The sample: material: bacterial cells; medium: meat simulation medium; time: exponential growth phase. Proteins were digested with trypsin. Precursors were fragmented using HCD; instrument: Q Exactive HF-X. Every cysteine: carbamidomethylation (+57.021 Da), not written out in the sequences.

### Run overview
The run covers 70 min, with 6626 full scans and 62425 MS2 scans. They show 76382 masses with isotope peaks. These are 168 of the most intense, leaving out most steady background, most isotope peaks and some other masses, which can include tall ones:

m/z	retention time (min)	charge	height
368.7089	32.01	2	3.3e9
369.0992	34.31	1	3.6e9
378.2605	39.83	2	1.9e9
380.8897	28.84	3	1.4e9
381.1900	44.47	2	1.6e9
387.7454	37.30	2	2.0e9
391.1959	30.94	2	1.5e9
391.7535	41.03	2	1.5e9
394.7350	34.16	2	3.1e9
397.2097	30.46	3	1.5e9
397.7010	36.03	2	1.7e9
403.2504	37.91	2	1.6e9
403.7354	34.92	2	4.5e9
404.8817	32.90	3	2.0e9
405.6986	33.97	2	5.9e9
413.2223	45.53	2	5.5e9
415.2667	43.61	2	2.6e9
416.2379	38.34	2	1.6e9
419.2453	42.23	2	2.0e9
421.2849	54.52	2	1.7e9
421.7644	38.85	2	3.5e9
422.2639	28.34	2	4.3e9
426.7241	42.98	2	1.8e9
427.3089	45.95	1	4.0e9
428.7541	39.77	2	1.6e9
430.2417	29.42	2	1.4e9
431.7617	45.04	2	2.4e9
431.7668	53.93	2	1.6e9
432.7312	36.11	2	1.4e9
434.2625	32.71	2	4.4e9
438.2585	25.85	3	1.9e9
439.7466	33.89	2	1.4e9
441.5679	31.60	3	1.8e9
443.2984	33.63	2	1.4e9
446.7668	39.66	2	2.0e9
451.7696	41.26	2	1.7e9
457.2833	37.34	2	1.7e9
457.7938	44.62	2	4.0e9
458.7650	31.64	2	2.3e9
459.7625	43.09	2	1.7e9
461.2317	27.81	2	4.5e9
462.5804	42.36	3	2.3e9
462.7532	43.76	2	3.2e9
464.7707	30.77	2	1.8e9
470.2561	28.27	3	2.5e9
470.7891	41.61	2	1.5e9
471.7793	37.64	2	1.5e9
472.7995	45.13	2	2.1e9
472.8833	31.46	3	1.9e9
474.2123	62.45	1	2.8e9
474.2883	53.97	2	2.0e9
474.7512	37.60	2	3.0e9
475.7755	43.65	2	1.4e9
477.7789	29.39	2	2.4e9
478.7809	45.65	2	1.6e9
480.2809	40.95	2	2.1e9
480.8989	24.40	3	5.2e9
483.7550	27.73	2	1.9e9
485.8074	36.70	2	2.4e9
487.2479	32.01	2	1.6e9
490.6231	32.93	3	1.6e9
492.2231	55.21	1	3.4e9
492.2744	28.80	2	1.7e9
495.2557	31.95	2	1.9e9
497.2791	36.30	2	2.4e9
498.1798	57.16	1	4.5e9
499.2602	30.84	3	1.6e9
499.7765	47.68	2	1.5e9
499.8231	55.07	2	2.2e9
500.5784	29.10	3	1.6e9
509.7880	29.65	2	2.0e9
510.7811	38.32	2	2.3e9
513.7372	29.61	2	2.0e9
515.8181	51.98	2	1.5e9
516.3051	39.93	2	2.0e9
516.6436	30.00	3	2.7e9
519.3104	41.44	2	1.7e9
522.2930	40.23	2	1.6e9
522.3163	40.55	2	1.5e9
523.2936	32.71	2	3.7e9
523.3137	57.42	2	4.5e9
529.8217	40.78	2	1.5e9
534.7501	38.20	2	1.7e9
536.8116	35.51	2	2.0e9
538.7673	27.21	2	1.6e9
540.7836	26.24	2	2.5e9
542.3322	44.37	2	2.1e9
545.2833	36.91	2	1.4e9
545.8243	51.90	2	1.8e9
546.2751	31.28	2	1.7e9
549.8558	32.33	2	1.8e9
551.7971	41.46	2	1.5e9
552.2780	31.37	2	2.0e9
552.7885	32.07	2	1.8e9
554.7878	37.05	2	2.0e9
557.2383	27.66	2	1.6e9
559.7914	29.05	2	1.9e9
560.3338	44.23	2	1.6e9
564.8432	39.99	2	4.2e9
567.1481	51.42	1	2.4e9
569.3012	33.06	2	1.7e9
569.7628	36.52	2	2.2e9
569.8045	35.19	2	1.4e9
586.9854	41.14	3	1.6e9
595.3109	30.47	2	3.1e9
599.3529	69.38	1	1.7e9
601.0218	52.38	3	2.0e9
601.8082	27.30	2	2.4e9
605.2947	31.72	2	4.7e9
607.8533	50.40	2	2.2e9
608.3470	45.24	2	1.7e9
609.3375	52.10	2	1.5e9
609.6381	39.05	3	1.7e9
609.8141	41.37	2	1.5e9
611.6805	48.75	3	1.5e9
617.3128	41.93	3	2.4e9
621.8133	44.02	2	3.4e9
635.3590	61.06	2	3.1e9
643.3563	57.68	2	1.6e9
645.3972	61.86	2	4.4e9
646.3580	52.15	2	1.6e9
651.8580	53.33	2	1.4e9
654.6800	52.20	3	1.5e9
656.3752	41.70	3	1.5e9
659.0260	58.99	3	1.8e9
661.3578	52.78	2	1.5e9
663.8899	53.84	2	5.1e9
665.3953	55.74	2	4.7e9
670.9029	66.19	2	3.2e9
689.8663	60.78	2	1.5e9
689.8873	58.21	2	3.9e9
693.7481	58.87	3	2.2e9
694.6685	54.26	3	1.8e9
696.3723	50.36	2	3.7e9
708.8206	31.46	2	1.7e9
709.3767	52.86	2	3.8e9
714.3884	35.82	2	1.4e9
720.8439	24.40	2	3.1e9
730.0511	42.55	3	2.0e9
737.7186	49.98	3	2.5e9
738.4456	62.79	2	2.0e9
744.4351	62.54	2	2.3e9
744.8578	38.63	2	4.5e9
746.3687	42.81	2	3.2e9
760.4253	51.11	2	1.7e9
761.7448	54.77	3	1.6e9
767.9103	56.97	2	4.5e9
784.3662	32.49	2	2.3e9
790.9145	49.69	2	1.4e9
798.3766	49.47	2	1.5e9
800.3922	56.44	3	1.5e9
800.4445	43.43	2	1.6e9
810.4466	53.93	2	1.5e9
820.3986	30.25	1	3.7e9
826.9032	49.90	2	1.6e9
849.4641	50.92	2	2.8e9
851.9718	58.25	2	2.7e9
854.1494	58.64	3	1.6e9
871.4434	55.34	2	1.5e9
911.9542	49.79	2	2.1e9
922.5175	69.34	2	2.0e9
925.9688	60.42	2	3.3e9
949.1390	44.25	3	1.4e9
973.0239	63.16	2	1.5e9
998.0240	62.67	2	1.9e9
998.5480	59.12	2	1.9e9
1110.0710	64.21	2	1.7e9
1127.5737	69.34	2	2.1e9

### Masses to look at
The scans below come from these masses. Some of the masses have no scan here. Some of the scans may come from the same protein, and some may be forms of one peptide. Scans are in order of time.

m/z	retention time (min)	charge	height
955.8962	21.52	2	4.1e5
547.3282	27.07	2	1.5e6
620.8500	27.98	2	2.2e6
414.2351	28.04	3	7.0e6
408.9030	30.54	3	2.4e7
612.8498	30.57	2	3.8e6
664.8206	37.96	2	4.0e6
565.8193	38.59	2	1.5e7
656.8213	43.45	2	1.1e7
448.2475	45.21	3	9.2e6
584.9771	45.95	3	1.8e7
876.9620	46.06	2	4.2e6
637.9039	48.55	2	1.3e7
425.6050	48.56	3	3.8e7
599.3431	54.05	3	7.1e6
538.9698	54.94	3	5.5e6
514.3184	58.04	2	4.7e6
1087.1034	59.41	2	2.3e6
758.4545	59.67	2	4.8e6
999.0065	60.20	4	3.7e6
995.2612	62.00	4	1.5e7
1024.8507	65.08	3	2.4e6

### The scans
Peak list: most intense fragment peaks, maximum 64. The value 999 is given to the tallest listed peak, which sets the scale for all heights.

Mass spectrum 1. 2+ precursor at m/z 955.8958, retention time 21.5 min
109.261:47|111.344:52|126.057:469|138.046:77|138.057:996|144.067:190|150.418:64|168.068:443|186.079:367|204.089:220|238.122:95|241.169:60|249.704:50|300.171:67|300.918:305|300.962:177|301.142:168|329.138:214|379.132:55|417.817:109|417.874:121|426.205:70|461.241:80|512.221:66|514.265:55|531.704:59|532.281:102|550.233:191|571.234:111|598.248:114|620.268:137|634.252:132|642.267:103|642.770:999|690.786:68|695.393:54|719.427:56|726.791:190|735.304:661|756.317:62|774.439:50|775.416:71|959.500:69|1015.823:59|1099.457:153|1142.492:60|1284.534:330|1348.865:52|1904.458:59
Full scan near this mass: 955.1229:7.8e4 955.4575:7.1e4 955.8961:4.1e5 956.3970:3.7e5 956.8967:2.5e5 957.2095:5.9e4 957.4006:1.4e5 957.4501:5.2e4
Rank 1: none found

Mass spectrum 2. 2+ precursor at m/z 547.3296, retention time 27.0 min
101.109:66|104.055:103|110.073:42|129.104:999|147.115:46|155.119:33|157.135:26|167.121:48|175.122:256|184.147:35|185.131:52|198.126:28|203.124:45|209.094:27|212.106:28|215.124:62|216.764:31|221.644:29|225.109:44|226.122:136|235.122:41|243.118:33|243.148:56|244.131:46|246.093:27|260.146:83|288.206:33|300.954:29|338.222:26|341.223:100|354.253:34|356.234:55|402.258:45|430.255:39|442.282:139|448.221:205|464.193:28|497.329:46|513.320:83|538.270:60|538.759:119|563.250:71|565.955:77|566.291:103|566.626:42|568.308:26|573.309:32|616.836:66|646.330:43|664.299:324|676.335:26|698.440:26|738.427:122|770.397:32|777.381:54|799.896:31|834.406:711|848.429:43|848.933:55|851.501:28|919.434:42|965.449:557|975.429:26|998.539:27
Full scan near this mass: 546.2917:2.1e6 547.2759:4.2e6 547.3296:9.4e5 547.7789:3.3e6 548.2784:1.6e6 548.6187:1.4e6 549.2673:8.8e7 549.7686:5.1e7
Rank 1: NKLPQATPPK
Match confidence: strong, 90%
Protein: MBL fold metallo-hydrolase (RAK27_00565, A0AAW9JRE9)
Peak annotations:
ion	m/z
y1+	147.12
y3+	341.22
y7+	738.43
y8+	851.50
b2+	243.15
b3+	356.23
y1-H2O+	129.10
b2-NH3+	226.12
b3-H2O+	338.22
immonium K	101.11

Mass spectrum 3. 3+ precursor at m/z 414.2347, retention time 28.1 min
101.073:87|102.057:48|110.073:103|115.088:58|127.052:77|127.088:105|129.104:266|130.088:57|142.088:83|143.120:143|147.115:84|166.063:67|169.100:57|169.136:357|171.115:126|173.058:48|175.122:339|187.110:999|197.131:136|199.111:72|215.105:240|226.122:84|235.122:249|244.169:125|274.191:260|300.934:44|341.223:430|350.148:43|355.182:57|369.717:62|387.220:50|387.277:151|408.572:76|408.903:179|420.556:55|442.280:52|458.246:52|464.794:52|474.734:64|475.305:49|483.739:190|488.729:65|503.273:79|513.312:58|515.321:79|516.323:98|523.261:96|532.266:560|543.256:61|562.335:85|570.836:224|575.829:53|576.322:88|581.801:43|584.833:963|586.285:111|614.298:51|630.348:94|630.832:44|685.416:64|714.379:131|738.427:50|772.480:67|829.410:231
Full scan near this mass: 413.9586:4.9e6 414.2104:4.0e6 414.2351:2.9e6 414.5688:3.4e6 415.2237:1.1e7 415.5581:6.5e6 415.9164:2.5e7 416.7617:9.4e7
Relative to scan 2, the neutral mass is about 147.04 Da heavier. Recurring here: that scan's y1+, y3+ and y7+. Moved by the same mass: that scan's b3+ to 503.27 (b4+ here).
Rank 1: M[Oxidation]NKLPQATPPK
Match confidence: strong, 90%
Protein: MBL fold metallo-hydrolase (RAK27_00565, A0AAW9JRE9)
Peak annotations:
ion	m/z
y1+	147.12
y2+	244.17
y3+	341.22
y3++	171.12
y5+	513.31
y7+	738.43
y7++	369.72
b4+	503.27
y1-H2O+	129.10
y1-NH3+	130.09
immonium Q	101.07

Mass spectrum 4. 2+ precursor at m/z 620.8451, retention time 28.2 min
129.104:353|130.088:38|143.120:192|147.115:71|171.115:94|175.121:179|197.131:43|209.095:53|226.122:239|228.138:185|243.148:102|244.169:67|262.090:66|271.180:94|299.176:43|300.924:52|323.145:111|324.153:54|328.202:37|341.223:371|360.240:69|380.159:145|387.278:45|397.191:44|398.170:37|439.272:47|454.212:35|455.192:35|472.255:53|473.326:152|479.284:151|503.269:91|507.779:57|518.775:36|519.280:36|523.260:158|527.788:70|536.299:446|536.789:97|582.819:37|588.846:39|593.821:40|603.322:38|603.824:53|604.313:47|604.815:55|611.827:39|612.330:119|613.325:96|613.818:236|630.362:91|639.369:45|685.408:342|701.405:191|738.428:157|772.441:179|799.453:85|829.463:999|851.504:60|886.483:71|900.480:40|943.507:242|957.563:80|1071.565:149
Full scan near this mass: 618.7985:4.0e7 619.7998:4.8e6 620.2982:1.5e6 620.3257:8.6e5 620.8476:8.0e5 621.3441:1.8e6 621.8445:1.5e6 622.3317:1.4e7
Same neutral mass as scan 3, in a different charge state and at about the same time. The peaks in common include that scan's b4+, y1+, y2+, y3+ and y7+.
Rank 1: M[Oxidation]NKLPQATPPK
Match confidence: strong, 90%
Protein: MBL fold metallo-hydrolase (RAK27_00565, A0AAW9JRE9)
Peak annotations:
ion	m/z
y1+	147.12
y2+	244.17
y3+	341.22
y7+	738.43
y8+	851.50
b2+	262.09
b4+	503.27
b8+	900.48
y1-H2O+	129.10
y1-NH3+	130.09
b4-CH4SO+	439.27
p-CH4SO++	588.85
p-NH3++	612.33

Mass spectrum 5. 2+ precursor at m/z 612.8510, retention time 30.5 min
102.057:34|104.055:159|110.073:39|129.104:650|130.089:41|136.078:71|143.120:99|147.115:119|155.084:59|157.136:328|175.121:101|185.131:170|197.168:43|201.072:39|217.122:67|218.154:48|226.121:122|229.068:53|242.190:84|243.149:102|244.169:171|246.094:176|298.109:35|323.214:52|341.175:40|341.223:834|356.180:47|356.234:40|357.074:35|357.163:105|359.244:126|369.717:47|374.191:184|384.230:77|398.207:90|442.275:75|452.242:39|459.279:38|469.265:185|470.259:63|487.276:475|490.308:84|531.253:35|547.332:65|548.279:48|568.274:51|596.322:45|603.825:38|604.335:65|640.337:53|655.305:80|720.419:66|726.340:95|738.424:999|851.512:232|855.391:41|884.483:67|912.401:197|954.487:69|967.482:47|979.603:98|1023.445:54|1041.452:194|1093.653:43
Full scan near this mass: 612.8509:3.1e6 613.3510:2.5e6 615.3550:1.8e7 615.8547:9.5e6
Against scan 4, the neutral mass is about 15.99 Da lighter. The peaks in common include scan 4's y1+, y2+, y3+, y7+ and y8+. Shifted by that mass: scan 4's b2+ to 246.09, b4+ to 487.28, b8+ to 884.48.
Rank 1: MNKLPQATPPK
Match confidence: very strong, 99%
Protein: MBL fold metallo-hydrolase (RAK27_00565, A0AAW9JRE9)
Peak annotations:
ion	m/z
y1+	147.12
y2+	244.17
y3+	341.22
y4+	442.28
y7+	738.42
y7++	369.72
y8+	851.51
y9+	979.60
y9++	490.31
y10+	1093.65
y10++	547.33
b2+	246.09
b3+	374.19
b4+	487.28
b8+	884.48
y1-H2O+	129.10
y1-NH3+	130.09
y3-H2O+	323.21
y7-H2O+	720.42
b2-NH3+	229.07
b3-H2O+	356.18
b3-NH3+	357.16
b4-H2O+	469.27
a4+	459.28
p-NH3++	604.34
internal PQ	226.12
internal KL	242.19
internal NK	243.15
internal NKL	356.23
internal PQAT	398.21
immonium M	104.06

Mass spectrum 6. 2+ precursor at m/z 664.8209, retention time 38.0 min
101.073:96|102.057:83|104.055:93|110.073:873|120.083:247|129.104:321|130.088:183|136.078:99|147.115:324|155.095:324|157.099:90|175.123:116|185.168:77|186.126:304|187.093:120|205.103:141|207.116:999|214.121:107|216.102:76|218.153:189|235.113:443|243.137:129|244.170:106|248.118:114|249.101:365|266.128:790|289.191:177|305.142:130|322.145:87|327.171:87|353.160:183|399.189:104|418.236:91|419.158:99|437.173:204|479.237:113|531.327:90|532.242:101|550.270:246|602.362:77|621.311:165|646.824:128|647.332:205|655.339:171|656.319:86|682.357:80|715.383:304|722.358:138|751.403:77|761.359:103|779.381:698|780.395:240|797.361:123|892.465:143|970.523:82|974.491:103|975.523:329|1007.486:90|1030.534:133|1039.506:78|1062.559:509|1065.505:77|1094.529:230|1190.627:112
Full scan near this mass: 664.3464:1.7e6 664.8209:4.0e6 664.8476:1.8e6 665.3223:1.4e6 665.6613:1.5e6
Rank 1: SFSDLGTAANM[Oxidation]AK
Match confidence: very strong, 99%
Protein: ROK family protein (RAK27_10315, A0AAW9K737)
Peak annotations:
ion	m/z
y1+	147.12
y2+	218.15
y4+	479.24
y5+	550.27
y6+	621.31
y7+	722.36
y8+	779.38
y9+	892.47
y10+	1007.49
y11+	1094.53
b2+	235.11
b3+	322.15
b4+	437.17
y1-H2O+	129.10
y1-NH3+	130.09
y8-CH4SO+	715.38
y11-CH4SO+	1030.53
b4-H2O+	419.16
b5-H2O+	532.24
b8-H2O+	761.36
a2+	207.12
immonium M	104.06
immonium F	120.08

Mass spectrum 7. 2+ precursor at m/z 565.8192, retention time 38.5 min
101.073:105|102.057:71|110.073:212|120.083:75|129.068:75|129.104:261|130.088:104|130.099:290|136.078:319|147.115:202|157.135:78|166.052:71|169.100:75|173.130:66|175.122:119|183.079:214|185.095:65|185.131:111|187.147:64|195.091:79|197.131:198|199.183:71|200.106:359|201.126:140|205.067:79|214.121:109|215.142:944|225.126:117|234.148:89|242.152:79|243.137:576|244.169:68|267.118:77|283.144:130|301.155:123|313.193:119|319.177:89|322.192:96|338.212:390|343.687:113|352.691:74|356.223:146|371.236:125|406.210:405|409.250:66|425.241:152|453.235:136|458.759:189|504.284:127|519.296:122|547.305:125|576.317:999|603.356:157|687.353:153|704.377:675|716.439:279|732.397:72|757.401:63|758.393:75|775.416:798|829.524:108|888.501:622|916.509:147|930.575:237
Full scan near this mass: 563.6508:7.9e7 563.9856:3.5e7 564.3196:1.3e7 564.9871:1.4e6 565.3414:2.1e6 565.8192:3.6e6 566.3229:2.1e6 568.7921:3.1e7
Rank 1: EILAQGISGSR
Match confidence: very strong, 99%
Protein: 3'-5' exonuclease DinG (dinG, A0AAW9K8G3)
Peak annotations:
ion	m/z
y1+	175.12
y3+	319.18
y4+	406.21
y5+	519.30
y6+	576.32
y7+	704.38
y7++	352.69
y8+	775.42
y9+	888.50
b2+	243.14
b3+	356.22
y7-NH3+	687.35
y7-H2O++	343.69
y8-H2O+	757.40
y8-NH3+	758.39
b2-H2O+	225.13
b3-H2O+	338.21
b4-H2O+	409.25
a1+	102.06
a2+	215.14
internal LA-CO	157.14
internal IS-CO	173.13
internal LA	185.13
internal AQ	200.11
internal IS	201.13
internal LAQ	313.19
immonium Q	101.07

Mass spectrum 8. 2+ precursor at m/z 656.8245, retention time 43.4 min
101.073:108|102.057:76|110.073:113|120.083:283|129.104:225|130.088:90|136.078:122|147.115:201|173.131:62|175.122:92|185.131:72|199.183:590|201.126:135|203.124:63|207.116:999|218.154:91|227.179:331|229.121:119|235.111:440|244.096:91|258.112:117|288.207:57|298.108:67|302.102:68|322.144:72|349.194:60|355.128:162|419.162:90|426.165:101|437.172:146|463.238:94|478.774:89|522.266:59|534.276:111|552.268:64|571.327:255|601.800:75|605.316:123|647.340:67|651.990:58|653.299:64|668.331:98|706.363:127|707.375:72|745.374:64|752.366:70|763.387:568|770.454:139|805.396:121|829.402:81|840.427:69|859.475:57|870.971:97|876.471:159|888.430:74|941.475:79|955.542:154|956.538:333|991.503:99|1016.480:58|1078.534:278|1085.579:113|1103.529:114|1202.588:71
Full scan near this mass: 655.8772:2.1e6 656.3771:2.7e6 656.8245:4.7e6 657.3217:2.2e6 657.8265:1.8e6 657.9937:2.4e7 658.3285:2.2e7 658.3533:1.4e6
Compared with scan 6, the neutral mass is about 15.99 Da lighter. Recurring here: that scan's b2+, b3+, b4+, y1+ and y2+. Shifted by that mass: that scan's y4+ to 463.24, y5+ to 534.28, y6+ to 605.32, y7+ to 706.36, y8+ to 763.39.
Rank 1: SFSDLGTAANMAK
Match confidence: very strong, 99%
Protein: ROK family protein (RAK27_10315, A0AAW9K737)
Peak annotations:
ion	m/z
y1+	147.12
y2+	218.15
y3+	349.19
y4+	463.24
y5+	534.28
y6+	605.32
y7+	706.36
y8+	763.39
y9+	876.47
y10+	991.50
y11+	1078.53
b2+	235.11
b3+	322.14
b4+	437.17
y1-H2O+	129.10
y1-NH3+	130.09
y2-NH3+	201.13
y8-H2O+	745.37
b4-H2O+	419.16
a2+	207.12
internal DL	229.12
immonium F	120.08

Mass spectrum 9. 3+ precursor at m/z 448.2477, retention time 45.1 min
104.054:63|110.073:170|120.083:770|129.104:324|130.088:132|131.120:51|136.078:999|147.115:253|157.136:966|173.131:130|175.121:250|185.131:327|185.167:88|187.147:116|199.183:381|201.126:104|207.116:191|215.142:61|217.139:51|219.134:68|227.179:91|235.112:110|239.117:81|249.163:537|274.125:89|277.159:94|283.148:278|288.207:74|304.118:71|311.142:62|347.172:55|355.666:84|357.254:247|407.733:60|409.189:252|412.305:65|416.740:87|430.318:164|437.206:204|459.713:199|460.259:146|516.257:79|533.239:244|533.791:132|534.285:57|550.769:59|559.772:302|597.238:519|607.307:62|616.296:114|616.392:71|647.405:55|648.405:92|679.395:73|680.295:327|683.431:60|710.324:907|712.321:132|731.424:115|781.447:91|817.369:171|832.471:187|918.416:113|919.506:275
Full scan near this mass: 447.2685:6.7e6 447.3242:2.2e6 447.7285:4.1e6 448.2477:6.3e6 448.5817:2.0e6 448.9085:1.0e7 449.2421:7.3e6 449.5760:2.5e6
Rank 1: LYFSTDMKPIK
Match confidence: very strong, 99%
Protein: 3'-5' exonuclease DinG (dinG, A0AAW9K8G3)
Peak annotations:
ion	m/z
y1+	147.12
y3+	357.25
y5+	616.39
y6+	731.42
y7+	832.47
y7++	416.74
y8+	919.51
y8++	460.26
y9++	533.79
b2+	277.16
y1-H2O+	129.10
y1-NH3+	130.09
y7-H2O++	407.73
a2+	249.16
internal STD	304.12
immonium M	104.05
immonium F	120.08
immonium Y	136.08

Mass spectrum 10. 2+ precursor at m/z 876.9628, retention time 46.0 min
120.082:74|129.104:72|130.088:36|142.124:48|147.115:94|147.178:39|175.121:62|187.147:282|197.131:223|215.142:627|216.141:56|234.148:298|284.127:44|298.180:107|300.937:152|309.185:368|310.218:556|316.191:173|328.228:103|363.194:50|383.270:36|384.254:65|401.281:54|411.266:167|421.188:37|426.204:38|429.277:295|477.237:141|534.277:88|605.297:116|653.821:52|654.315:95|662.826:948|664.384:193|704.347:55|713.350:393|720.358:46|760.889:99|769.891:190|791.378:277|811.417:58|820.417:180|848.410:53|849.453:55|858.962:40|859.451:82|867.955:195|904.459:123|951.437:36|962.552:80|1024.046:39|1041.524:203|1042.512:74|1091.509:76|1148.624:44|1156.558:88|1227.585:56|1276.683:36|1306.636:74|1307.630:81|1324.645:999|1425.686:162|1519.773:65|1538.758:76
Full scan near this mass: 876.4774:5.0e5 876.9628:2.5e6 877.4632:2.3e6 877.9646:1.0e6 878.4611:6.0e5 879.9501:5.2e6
Rank 1: ITLTPADHLWQNESK
Match confidence: very strong, 99%
Protein: MBL fold metallo-hydrolase (RAK27_00565, A0AAW9JRE9)
Peak annotations:
ion	m/z
y1+	147.12
y2+	234.15
y3+	363.19
y4+	477.24
y5+	605.30
y6+	791.38
y7+	904.46
y8+	1041.52
y9+	1156.56
y10+	1227.59
y11+	1324.65
y11++	662.83
y12+	1425.69
y12++	713.35
y13++	769.89
y14++	820.42
b2+	215.14
b3+	328.23
b4+	429.28
b8+	849.45
b10+	1148.62
b11+	1276.68
b13+	1519.77
y1-H2O+	129.10
y1-NH3+	130.09
y11-H2O+	1306.64
y11-H2O++	653.82
y11-NH3++	654.32
y12-H2O++	704.35
y13-H2O++	760.89
y14-H2O++	811.42
b2-H2O+	197.13
b3-H2O+	310.22
b4-H2O+	411.27
a2+	187.15
a4+	401.28
p-H2O++	867.96
internal PAD	284.13
internal TLT-H2O	298.18
internal TLT	316.19
internal PADH	421.19
internal PADHL	534.28
internal PADHLW	720.36
y11-H2O+ isotope	1307.63

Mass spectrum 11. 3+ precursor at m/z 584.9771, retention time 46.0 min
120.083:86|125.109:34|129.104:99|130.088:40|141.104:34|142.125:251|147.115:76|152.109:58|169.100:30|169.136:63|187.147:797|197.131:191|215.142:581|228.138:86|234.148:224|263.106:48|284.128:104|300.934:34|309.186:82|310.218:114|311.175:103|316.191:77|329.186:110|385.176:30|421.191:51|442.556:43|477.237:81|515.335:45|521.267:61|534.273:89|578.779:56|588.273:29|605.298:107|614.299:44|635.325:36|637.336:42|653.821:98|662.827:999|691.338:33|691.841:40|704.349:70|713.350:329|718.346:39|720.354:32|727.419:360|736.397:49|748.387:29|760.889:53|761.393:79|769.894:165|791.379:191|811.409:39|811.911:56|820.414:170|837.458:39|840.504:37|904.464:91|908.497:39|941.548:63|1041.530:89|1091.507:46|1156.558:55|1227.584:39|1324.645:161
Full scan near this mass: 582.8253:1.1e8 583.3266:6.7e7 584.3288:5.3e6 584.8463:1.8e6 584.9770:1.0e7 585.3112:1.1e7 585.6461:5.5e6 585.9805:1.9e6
The same neutral mass as scan 10, in a different charge state and at about the same time. The peaks in common include scan 10's y8+, y9+, y10+, y11+, y11++, y12++, y13++ and y14++.
Rank 1: ITLTPADHLWQNESK
Match confidence: very strong, 99%
Protein: MBL fold metallo-hydrolase (RAK27_00565, A0AAW9JRE9)
Peak annotations:
ion	m/z
y1+	147.12
y2+	234.15
y4+	477.24
y5+	605.30
y6+	791.38
y7+	904.46
y8+	1041.53
y8++	521.27
y9+	1156.56
y9++	578.78
y10+	1227.58
y10++	614.30
y11+	1324.65
y11++	662.83
y12++	713.35
y13++	769.89
y14++	820.41
b2+	215.14
y1-H2O+	129.10
y1-NH3+	130.09
y5-NH3+	588.27
y11-H2O++	653.82
y12-H2O++	704.35
y13-H2O++	760.89
y14-H2O++	811.41
y14-NH3++	811.91
b2-H2O+	197.13
b3-H2O+	310.22
a2+	187.15
internal PA-CO	141.10
internal PA	169.10
internal PAD	284.13
internal TLT	316.19
internal TPAD	385.18
internal PADH	421.19
internal PADHL	534.27
internal PADHLW	720.35
y13-H2O++ isotope	761.39
Likely co-fragmented peptide: LNTLPDVIQR, charge 2, m/z 584.85; its peaks: b2+ 228.14, b3+ 329.19, y4+ 515.34, y6+ 727.42, y7+ 840.50, y8+ 941.55

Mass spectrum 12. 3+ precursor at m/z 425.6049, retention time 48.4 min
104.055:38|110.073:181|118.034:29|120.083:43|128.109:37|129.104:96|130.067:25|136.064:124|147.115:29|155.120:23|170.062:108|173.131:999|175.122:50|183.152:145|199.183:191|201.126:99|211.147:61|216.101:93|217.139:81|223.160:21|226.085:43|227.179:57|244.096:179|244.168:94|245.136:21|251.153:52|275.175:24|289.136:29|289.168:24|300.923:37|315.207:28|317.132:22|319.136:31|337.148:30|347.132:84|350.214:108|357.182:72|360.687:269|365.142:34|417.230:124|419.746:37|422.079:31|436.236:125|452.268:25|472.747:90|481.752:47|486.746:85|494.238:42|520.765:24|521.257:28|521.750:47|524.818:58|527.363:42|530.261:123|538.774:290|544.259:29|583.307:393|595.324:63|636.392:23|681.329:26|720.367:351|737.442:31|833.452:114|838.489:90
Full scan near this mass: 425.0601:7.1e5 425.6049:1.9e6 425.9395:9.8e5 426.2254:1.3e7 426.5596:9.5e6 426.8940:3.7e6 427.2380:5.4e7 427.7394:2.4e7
Rank 1: LLPLTTALHAPK
Match confidence: strong, 90%
Protein: MBL fold metallo-hydrolase (RAK27_00565, A0AAW9JRE9)
Peak annotations:
ion	m/z
y1+	147.12
y2+	244.17
y3+	315.21
y4+	452.27
y6+	636.39
y7+	737.44
y8+	838.49
y8++	419.75
y10++	524.82
y10+++	350.21
b2+	227.18
y1-H2O+	129.10
a2+	199.18
immonium H	110.07
Likely co-fragmented peptide: SLNELHFFNR, charge 3, m/z 426.23; its peaks: y1+ 175.12, b2+ 201.13, y2+ 289.17, y3+ 436.24, y4+ 583.31, y5+ 720.37, y6+ 833.45

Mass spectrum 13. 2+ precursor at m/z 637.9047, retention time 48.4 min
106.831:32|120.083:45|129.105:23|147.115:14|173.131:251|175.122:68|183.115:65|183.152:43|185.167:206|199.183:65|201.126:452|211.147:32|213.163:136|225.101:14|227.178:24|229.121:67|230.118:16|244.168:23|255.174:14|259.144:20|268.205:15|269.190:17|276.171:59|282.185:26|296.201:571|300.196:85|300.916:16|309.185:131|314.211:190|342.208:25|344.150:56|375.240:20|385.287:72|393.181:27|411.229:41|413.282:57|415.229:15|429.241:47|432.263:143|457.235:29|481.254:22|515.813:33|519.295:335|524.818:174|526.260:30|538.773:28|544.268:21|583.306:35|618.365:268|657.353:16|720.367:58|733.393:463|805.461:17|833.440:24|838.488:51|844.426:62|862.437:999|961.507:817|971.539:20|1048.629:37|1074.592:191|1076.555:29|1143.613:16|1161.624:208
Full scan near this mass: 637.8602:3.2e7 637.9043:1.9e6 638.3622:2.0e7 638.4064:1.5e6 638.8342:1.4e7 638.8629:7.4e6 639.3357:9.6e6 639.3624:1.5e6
The same neutral mass as scan 12, in a different charge state and at about the same time. Recurring here: that scan's b2+, y1+, y2+, y8+ and y10++.
Rank 1: LLPLTTALHAPK
Match confidence: strong, 90%
Protein: MBL fold metallo-hydrolase (RAK27_00565, A0AAW9JRE9)
Peak annotations:
ion	m/z
y1+	147.12
y2+	244.17
y8+	838.49
y10+	1048.63
y10++	524.82
b2+	227.18
y1-H2O+	129.11
y10-H2O++	515.81
a2+	199.18
Likely co-fragmented peptide: ISIVEDVSGVTR, charge 2, m/z 637.86; its peaks: y1+ 175.12, b2+ 201.13, y2+ 276.17, b3+ 314.21, y3+ 375.24, b4+ 413.28, y4+ 432.26, y5+ 519.30, y6+ 618.37, b6+ 657.35, y7+ 733.39, y8+ 862.44, y9+ 961.51, y10+ 1074.59, y11+ 1161.62

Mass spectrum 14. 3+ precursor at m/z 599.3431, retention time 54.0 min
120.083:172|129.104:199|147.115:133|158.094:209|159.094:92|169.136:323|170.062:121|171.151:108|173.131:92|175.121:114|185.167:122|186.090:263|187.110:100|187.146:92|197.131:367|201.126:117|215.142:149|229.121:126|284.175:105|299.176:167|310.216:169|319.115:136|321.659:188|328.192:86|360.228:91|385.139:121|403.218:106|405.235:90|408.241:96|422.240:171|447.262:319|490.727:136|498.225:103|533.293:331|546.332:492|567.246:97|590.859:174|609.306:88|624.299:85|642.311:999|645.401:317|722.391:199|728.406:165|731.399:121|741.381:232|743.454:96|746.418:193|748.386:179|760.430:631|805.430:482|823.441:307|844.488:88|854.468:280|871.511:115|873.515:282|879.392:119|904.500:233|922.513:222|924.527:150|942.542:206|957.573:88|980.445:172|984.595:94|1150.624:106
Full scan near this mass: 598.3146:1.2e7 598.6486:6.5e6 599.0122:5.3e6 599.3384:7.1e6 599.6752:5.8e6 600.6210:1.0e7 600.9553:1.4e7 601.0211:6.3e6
Rank 1: ELKDFLPVIVPCTHK
Match confidence: strong, 90%
Protein: ROK family protein (RAK27_10315, A0AAW9K737)
Peak annotations:
ion	m/z
y1+	147.12
y2+	284.18
y5+	642.31
y5++	321.66
y6+	741.38
y7+	854.47
b6+	746.42
b7++	422.24
b8+	942.54
y1-H2O+	129.10
y5-H2O+	624.30
b6-H2O+	728.41
b8-H2O+	924.53
a2+	215.14
internal LPV	310.22
immonium F	120.08
Likely co-fragmented peptide: VVTHDGITVLDVVSNVK, charge 3, m/z 599.01; its peaks: y3+ 360.23, y4+ 447.26, y5+ 546.33, b6+ 609.31, y6+ 645.40, b7+ 722.39, y7+ 760.43, b8+ 823.44, y8+ 873.52, b9+ 922.51, b11+ 1150.62

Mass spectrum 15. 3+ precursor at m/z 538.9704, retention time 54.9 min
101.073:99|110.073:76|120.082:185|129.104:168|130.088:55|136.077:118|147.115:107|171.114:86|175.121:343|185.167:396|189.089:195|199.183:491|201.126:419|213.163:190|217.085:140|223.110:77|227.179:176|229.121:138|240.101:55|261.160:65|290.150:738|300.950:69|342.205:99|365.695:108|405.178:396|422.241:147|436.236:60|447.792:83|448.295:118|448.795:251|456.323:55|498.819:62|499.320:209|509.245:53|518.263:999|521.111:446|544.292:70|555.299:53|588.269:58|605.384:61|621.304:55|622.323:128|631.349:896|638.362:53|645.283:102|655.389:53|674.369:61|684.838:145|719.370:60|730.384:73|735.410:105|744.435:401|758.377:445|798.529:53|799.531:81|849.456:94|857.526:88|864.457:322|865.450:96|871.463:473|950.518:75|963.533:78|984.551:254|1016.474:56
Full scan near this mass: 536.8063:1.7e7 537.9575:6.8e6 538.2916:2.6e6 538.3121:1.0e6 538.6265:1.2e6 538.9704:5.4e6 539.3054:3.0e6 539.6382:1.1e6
Rank 1: SEQDKGILLILDDR
Match confidence: very strong, 99%
Protein: 3'-5' exonuclease DinG (dinG, A0AAW9K8G3)
Peak annotations:
ion	m/z
y1+	175.12
y2+	290.15
y3+	405.18
y4+	518.26
y5+	631.35
y6+	744.44
y7+	857.53
b2+	217.09
b5+	588.27
b7+	758.38
b8+	871.46
b8++	436.24
b9+	984.55
a2+	189.09
a7+	730.38
internal GI	171.11
internal IL-CO	199.18
internal LD-CO	201.13
internal IL	227.18
internal LD	229.12
internal ILD	342.21
immonium Q	101.07

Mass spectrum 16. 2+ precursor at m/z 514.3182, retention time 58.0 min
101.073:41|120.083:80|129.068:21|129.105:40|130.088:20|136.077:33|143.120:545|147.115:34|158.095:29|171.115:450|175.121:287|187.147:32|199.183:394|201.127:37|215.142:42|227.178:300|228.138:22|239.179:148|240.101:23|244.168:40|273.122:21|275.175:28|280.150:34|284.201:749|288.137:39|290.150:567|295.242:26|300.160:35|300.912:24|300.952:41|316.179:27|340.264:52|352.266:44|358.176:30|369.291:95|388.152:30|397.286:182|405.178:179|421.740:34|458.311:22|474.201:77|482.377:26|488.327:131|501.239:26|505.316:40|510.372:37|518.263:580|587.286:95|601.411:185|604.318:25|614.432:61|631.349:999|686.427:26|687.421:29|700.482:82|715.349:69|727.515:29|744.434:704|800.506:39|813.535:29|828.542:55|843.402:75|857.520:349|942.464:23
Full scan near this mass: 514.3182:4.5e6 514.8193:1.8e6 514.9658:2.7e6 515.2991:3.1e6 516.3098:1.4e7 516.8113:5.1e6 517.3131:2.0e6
Against scan 15, this peptide measures about 587.27 Da lighter. Shared peaks include that scan's y1+, y2+, y3+, y4+, y5+, y6+ and y7+. Shifted by that mass: that scan's b7+ to 171.12 (b2+ here), b8+ to 284.20 (b3+ here), b9+ to 397.29 (b4+ here).
Rank 1: GILLILDDR
Match confidence: very strong, 99%
Protein: 3'-5' exonuclease DinG (dinG, A0AAW9K8G3)
Peak annotations:
ion	m/z
y1+	175.12
y2+	290.15
y3+	405.18
y4+	518.26
y5+	631.35
y5++	316.18
y6+	744.43
y7+	857.52
b2+	171.12
b3+	284.20
b4+	397.29
b5+	510.37
y1-NH3+	158.10
y2-NH3+	273.12
y3-NH3+	388.15
y4-NH3+	501.24
a2+	143.12
a4+	369.29
a5+	482.38
p-H2O++	505.32
internal IL-CO	199.18
internal IL	227.18
internal ILL	340.26
Likely co-fragmented peptide: SRDDLQQVISLLR, charge 3, m/z 514.97; its peaks: b4+ 474.20, y4+ 488.33, b5+ 587.29, y5+ 601.41, y6+ 700.48, b6+ 715.35, y7+ 828.54, b7+ 843.40

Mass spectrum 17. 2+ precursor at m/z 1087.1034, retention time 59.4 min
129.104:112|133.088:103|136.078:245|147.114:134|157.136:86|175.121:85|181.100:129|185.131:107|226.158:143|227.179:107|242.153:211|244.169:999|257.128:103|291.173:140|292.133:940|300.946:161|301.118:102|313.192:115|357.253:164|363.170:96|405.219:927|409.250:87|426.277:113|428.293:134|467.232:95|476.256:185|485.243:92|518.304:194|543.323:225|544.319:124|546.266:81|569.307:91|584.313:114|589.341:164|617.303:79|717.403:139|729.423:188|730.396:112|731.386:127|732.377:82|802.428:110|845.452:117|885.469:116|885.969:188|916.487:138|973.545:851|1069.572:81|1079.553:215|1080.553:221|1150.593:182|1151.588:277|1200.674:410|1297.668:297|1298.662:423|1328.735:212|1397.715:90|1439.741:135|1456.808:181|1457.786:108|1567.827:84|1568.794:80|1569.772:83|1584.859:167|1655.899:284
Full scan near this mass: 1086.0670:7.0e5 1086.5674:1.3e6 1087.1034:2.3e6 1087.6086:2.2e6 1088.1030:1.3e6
Rank 1: YQLLAQQQLNPFSVDALPK
Match confidence: very strong, 99%
Protein: 3'-5' exonuclease DinG (dinG, A0AAW9K8G3)
Peak annotations:
ion	m/z
y1+	147.11
y2+	244.17
y3+	357.25
y4+	428.29
y5+	543.32
y7+	729.42
y9+	973.55
y11+	1200.67
y12+	1328.74
y13+	1456.81
y14+	1584.86
y15+	1655.90
b2+	292.13
b3+	405.22
b4+	518.30
b5+	589.34
b6+	717.40
b7+	845.45
y1-H2O+	129.10
y2-H2O+	226.16
y14-NH3+	1567.83
b9-NH3+	1069.57
internal LA-CO	157.14
internal LA	185.13
internal LL	227.18
internal QL	242.15
internal QQ	257.13
internal LAQ	313.19
internal QLLA	426.28
internal PFSVD	546.27
internal PFSVDA	617.30
immonium Y	136.08

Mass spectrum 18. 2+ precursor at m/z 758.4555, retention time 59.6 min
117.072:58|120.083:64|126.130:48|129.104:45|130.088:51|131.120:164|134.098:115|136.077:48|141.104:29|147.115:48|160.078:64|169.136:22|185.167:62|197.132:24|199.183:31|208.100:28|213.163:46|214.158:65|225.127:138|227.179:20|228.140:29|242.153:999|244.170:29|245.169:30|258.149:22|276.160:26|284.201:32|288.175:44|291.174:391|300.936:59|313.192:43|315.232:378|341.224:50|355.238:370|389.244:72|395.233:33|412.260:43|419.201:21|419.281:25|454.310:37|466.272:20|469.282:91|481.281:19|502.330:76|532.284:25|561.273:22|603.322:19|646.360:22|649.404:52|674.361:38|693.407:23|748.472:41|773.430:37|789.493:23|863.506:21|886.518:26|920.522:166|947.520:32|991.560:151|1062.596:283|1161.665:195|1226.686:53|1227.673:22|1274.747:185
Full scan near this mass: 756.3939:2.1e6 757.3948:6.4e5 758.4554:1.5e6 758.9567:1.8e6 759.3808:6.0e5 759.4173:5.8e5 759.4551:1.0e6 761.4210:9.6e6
Rank 1: IQIVAAGDVFILEK
Match confidence: very strong, 99%
Protein: MBL fold metallo-hydrolase (RAK27_00565, A0AAW9JRE9)
Peak annotations:
ion	m/z
y1+	147.12
y2+	276.16
y3+	389.24
y4+	502.33
y5+	649.40
y6+	748.47
y7+	863.51
y8+	920.52
y9+	991.56
y10+	1062.60
y11+	1161.67
y12+	1274.75
b2+	242.15
b3+	355.24
b4+	454.31
y1-H2O+	129.10
y1-NH3+	130.09
y2-H2O+	258.15
b2-NH3+	225.13
a2+	214.16
internal IV-CO	185.17
internal IL-CO	199.18
internal IV	213.16
internal IL	227.18
internal IVA	284.20
internal QIV	341.22
internal QIVA	412.26
internal GDVF	419.20
immonium F	120.08

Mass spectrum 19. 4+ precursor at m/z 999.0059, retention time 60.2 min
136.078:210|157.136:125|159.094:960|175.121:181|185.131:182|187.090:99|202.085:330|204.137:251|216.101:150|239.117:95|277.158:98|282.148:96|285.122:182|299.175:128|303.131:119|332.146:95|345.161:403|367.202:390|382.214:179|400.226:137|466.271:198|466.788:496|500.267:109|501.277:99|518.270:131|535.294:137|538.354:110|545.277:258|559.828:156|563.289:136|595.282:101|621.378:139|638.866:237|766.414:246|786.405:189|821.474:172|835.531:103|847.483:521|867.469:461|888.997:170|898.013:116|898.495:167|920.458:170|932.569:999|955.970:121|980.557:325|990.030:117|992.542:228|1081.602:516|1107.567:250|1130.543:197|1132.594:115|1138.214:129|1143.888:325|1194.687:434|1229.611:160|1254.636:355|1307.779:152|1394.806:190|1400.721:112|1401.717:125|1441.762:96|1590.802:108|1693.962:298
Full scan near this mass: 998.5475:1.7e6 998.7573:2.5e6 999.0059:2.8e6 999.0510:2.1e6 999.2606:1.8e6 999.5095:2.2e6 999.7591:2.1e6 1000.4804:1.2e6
Rank 1: LANTYPNADLILSHWGTVDAPQM[Oxidation]NVFN[Deamidated]GNPADLLHR picked at isotope +1
Match confidence: strong, 90%
Protein: MBL fold metallo-hydrolase (RAK27_00565, A0AAW9JRE9)
Peak annotations:
ion	m/z
y1+	175.12
y4+	538.35
y7+	821.47
y9+	992.54
y10+	1107.57
y11+	1254.64
y16++	920.46
y17++	955.97
b2+	185.13
b3+	299.18
b4+	400.23
b5+	563.29
b3-NH3+	282.15
b4-H2O+	382.21
b5-H2O+	545.28
a2+	157.14
a5+	535.29
internal WGT	345.16
immonium Y	136.08
immonium W	159.09

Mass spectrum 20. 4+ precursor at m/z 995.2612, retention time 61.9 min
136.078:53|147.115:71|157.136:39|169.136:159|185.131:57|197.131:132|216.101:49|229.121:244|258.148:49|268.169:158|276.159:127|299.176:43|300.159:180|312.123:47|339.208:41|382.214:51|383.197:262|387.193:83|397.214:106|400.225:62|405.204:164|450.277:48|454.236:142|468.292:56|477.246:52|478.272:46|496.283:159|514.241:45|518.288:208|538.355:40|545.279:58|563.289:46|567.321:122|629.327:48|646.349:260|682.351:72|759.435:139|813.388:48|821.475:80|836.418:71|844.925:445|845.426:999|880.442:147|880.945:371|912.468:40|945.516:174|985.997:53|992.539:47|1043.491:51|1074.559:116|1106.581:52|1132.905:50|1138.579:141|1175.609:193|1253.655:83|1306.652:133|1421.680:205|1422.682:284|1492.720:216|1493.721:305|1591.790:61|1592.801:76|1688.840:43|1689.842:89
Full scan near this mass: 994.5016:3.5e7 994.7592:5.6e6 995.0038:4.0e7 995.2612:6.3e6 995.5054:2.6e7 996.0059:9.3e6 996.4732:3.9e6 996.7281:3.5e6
Rank 1: LANTYPNADLILSHWGTVDAPQMNVFNGNPADLLHR picked at isotope +3
Match confidence: moderate, 70%
Close rivals: LANTYPNADLILSHWGTVDAPQMN[Deamidated]VFNGNPADLLHR picked at isotope +2, very weak, 10%
Deamidation and a 13C precursor both add about 1 Da.
Protein: MBL fold metallo-hydrolase (RAK27_00565, A0AAW9JRE9), if the peptide is right
Peak annotations (first sequence):
ion	m/z
y4+	538.36
y7+	821.48
y9+	992.54
y10+	1106.58
y11+	1253.66
b2+	185.13
b3+	299.18
b4+	400.23
b5+	563.29
b8+	845.43
y29-NH3++	1592.80
b4-H2O+	382.21
b4-NH3+	383.20
b5-H2O+	545.28
a2+	157.14
internal GTV	258.15
internal ADL	300.16
internal TVDA	387.19
internal PADL	397.21
immonium Y	136.08

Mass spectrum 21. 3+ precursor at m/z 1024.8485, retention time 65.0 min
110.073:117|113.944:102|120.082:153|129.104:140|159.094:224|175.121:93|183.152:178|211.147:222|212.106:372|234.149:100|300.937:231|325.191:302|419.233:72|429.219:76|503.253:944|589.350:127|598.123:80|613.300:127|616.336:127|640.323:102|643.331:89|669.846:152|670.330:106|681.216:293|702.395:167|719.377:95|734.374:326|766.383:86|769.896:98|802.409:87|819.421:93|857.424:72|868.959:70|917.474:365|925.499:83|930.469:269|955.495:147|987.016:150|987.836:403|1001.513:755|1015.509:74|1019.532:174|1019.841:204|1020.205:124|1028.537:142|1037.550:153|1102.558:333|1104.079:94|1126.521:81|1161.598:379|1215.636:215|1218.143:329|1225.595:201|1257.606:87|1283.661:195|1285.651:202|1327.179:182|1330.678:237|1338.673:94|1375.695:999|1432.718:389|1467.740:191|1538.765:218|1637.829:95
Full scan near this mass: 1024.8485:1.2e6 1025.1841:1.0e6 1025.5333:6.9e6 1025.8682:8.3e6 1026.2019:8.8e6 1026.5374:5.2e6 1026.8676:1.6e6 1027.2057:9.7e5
Rank 1: IFKLEDFCGFWIETPDGTLWIPGDSK picked at isotope +1
Match confidence: weak, 60%
Protein: MBL fold metallo-hydrolase (RAK27_00565, A0AAW9JRE9), if the peptide is right
Peak annotations:
ion	m/z
y2+	234.15
y5+	503.25
y6+	616.34
y7+	802.41
y12+	1285.65
y12++	643.33
b10+	1257.61
y1-H2O+	129.10
b12-H2O+	1538.77
b12-H2O++	769.90
immonium F	120.08
immonium W	159.09

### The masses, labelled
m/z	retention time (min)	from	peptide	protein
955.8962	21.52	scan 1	unknown	-
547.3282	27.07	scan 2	NKLPQATPPK	MBL fold metallo-hydrolase (A0AAW9JRE9)
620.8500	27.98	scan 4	M[Oxidation]NKLPQATPPK	MBL fold metallo-hydrolase (A0AAW9JRE9)
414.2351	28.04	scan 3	M[Oxidation]NKLPQATPPK	MBL fold metallo-hydrolase (A0AAW9JRE9)
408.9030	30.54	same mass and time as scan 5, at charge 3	MNKLPQATPPK	MBL fold metallo-hydrolase (A0AAW9JRE9)
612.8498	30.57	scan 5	MNKLPQATPPK	MBL fold metallo-hydrolase (A0AAW9JRE9)
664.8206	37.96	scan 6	SFSDLGTAANM[Oxidation]AK	ROK family protein (A0AAW9K737)
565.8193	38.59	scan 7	EILAQGISGSR	dinG
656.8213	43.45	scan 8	SFSDLGTAANMAK	ROK family protein (A0AAW9K737)
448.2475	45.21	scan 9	LYFSTDMKPIK	dinG
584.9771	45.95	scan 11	ITLTPADHLWQNESK	MBL fold metallo-hydrolase (A0AAW9JRE9)
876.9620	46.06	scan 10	ITLTPADHLWQNESK	MBL fold metallo-hydrolase (A0AAW9JRE9)
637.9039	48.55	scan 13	LLPLTTALHAPK	MBL fold metallo-hydrolase (A0AAW9JRE9)
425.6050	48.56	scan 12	LLPLTTALHAPK	MBL fold metallo-hydrolase (A0AAW9JRE9)
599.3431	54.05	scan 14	ELKDFLPVIVPCTHK	ROK family protein (A0AAW9K737)
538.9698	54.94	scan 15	SEQDKGILLILDDR	dinG
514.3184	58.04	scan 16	GILLILDDR	dinG
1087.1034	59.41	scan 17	YQLLAQQQLNPFSVDALPK	dinG
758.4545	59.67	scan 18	IQIVAAGDVFILEK	MBL fold metallo-hydrolase (A0AAW9JRE9)
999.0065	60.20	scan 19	LANTYPNADLILSHWGTVDAPQM[Oxidation]NVFN[Deamidated]GNPADLLHR picked at isotope +1	MBL fold metallo-hydrolase (A0AAW9JRE9)
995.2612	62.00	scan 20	LANTYPNADLILSHWGTVDAPQMNVFNGNPADLLHR picked at isotope +3 (uncertain)	MBL fold metallo-hydrolase (A0AAW9JRE9), if the peptide is right
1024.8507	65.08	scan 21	IFKLEDFCGFWIETPDGTLWIPGDSK picked at isotope +1 (uncertain)	MBL fold metallo-hydrolase (A0AAW9JRE9), if the peptide is right

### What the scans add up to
- Scans 2, 3, 4, 5, 10, 11, 12, 13, 18 and 19: 6 peptides of MBL fold metallo-hydrolase (RAK27_00565, A0AAW9JRE9). These scans cover residues 1-11, 93-104, 134-148, 211-246 and 253-266 of its 266 residues. Scans 20 and 21 may belong here too.
- Scans 6, 8 and 14: 2 peptides of ROK family protein (RAK27_10315, A0AAW9K737). These scans cover residues 164-176 and 257-271 of its 291 residues.
- Scans 7, 9, 15, 16 and 17: 5 peptides of 3'-5' exonuclease DinG (dinG, A0AAW9K8G3). These scans cover residues 725-735, 788-798, 852-870 and 885-898 of its 935 residues.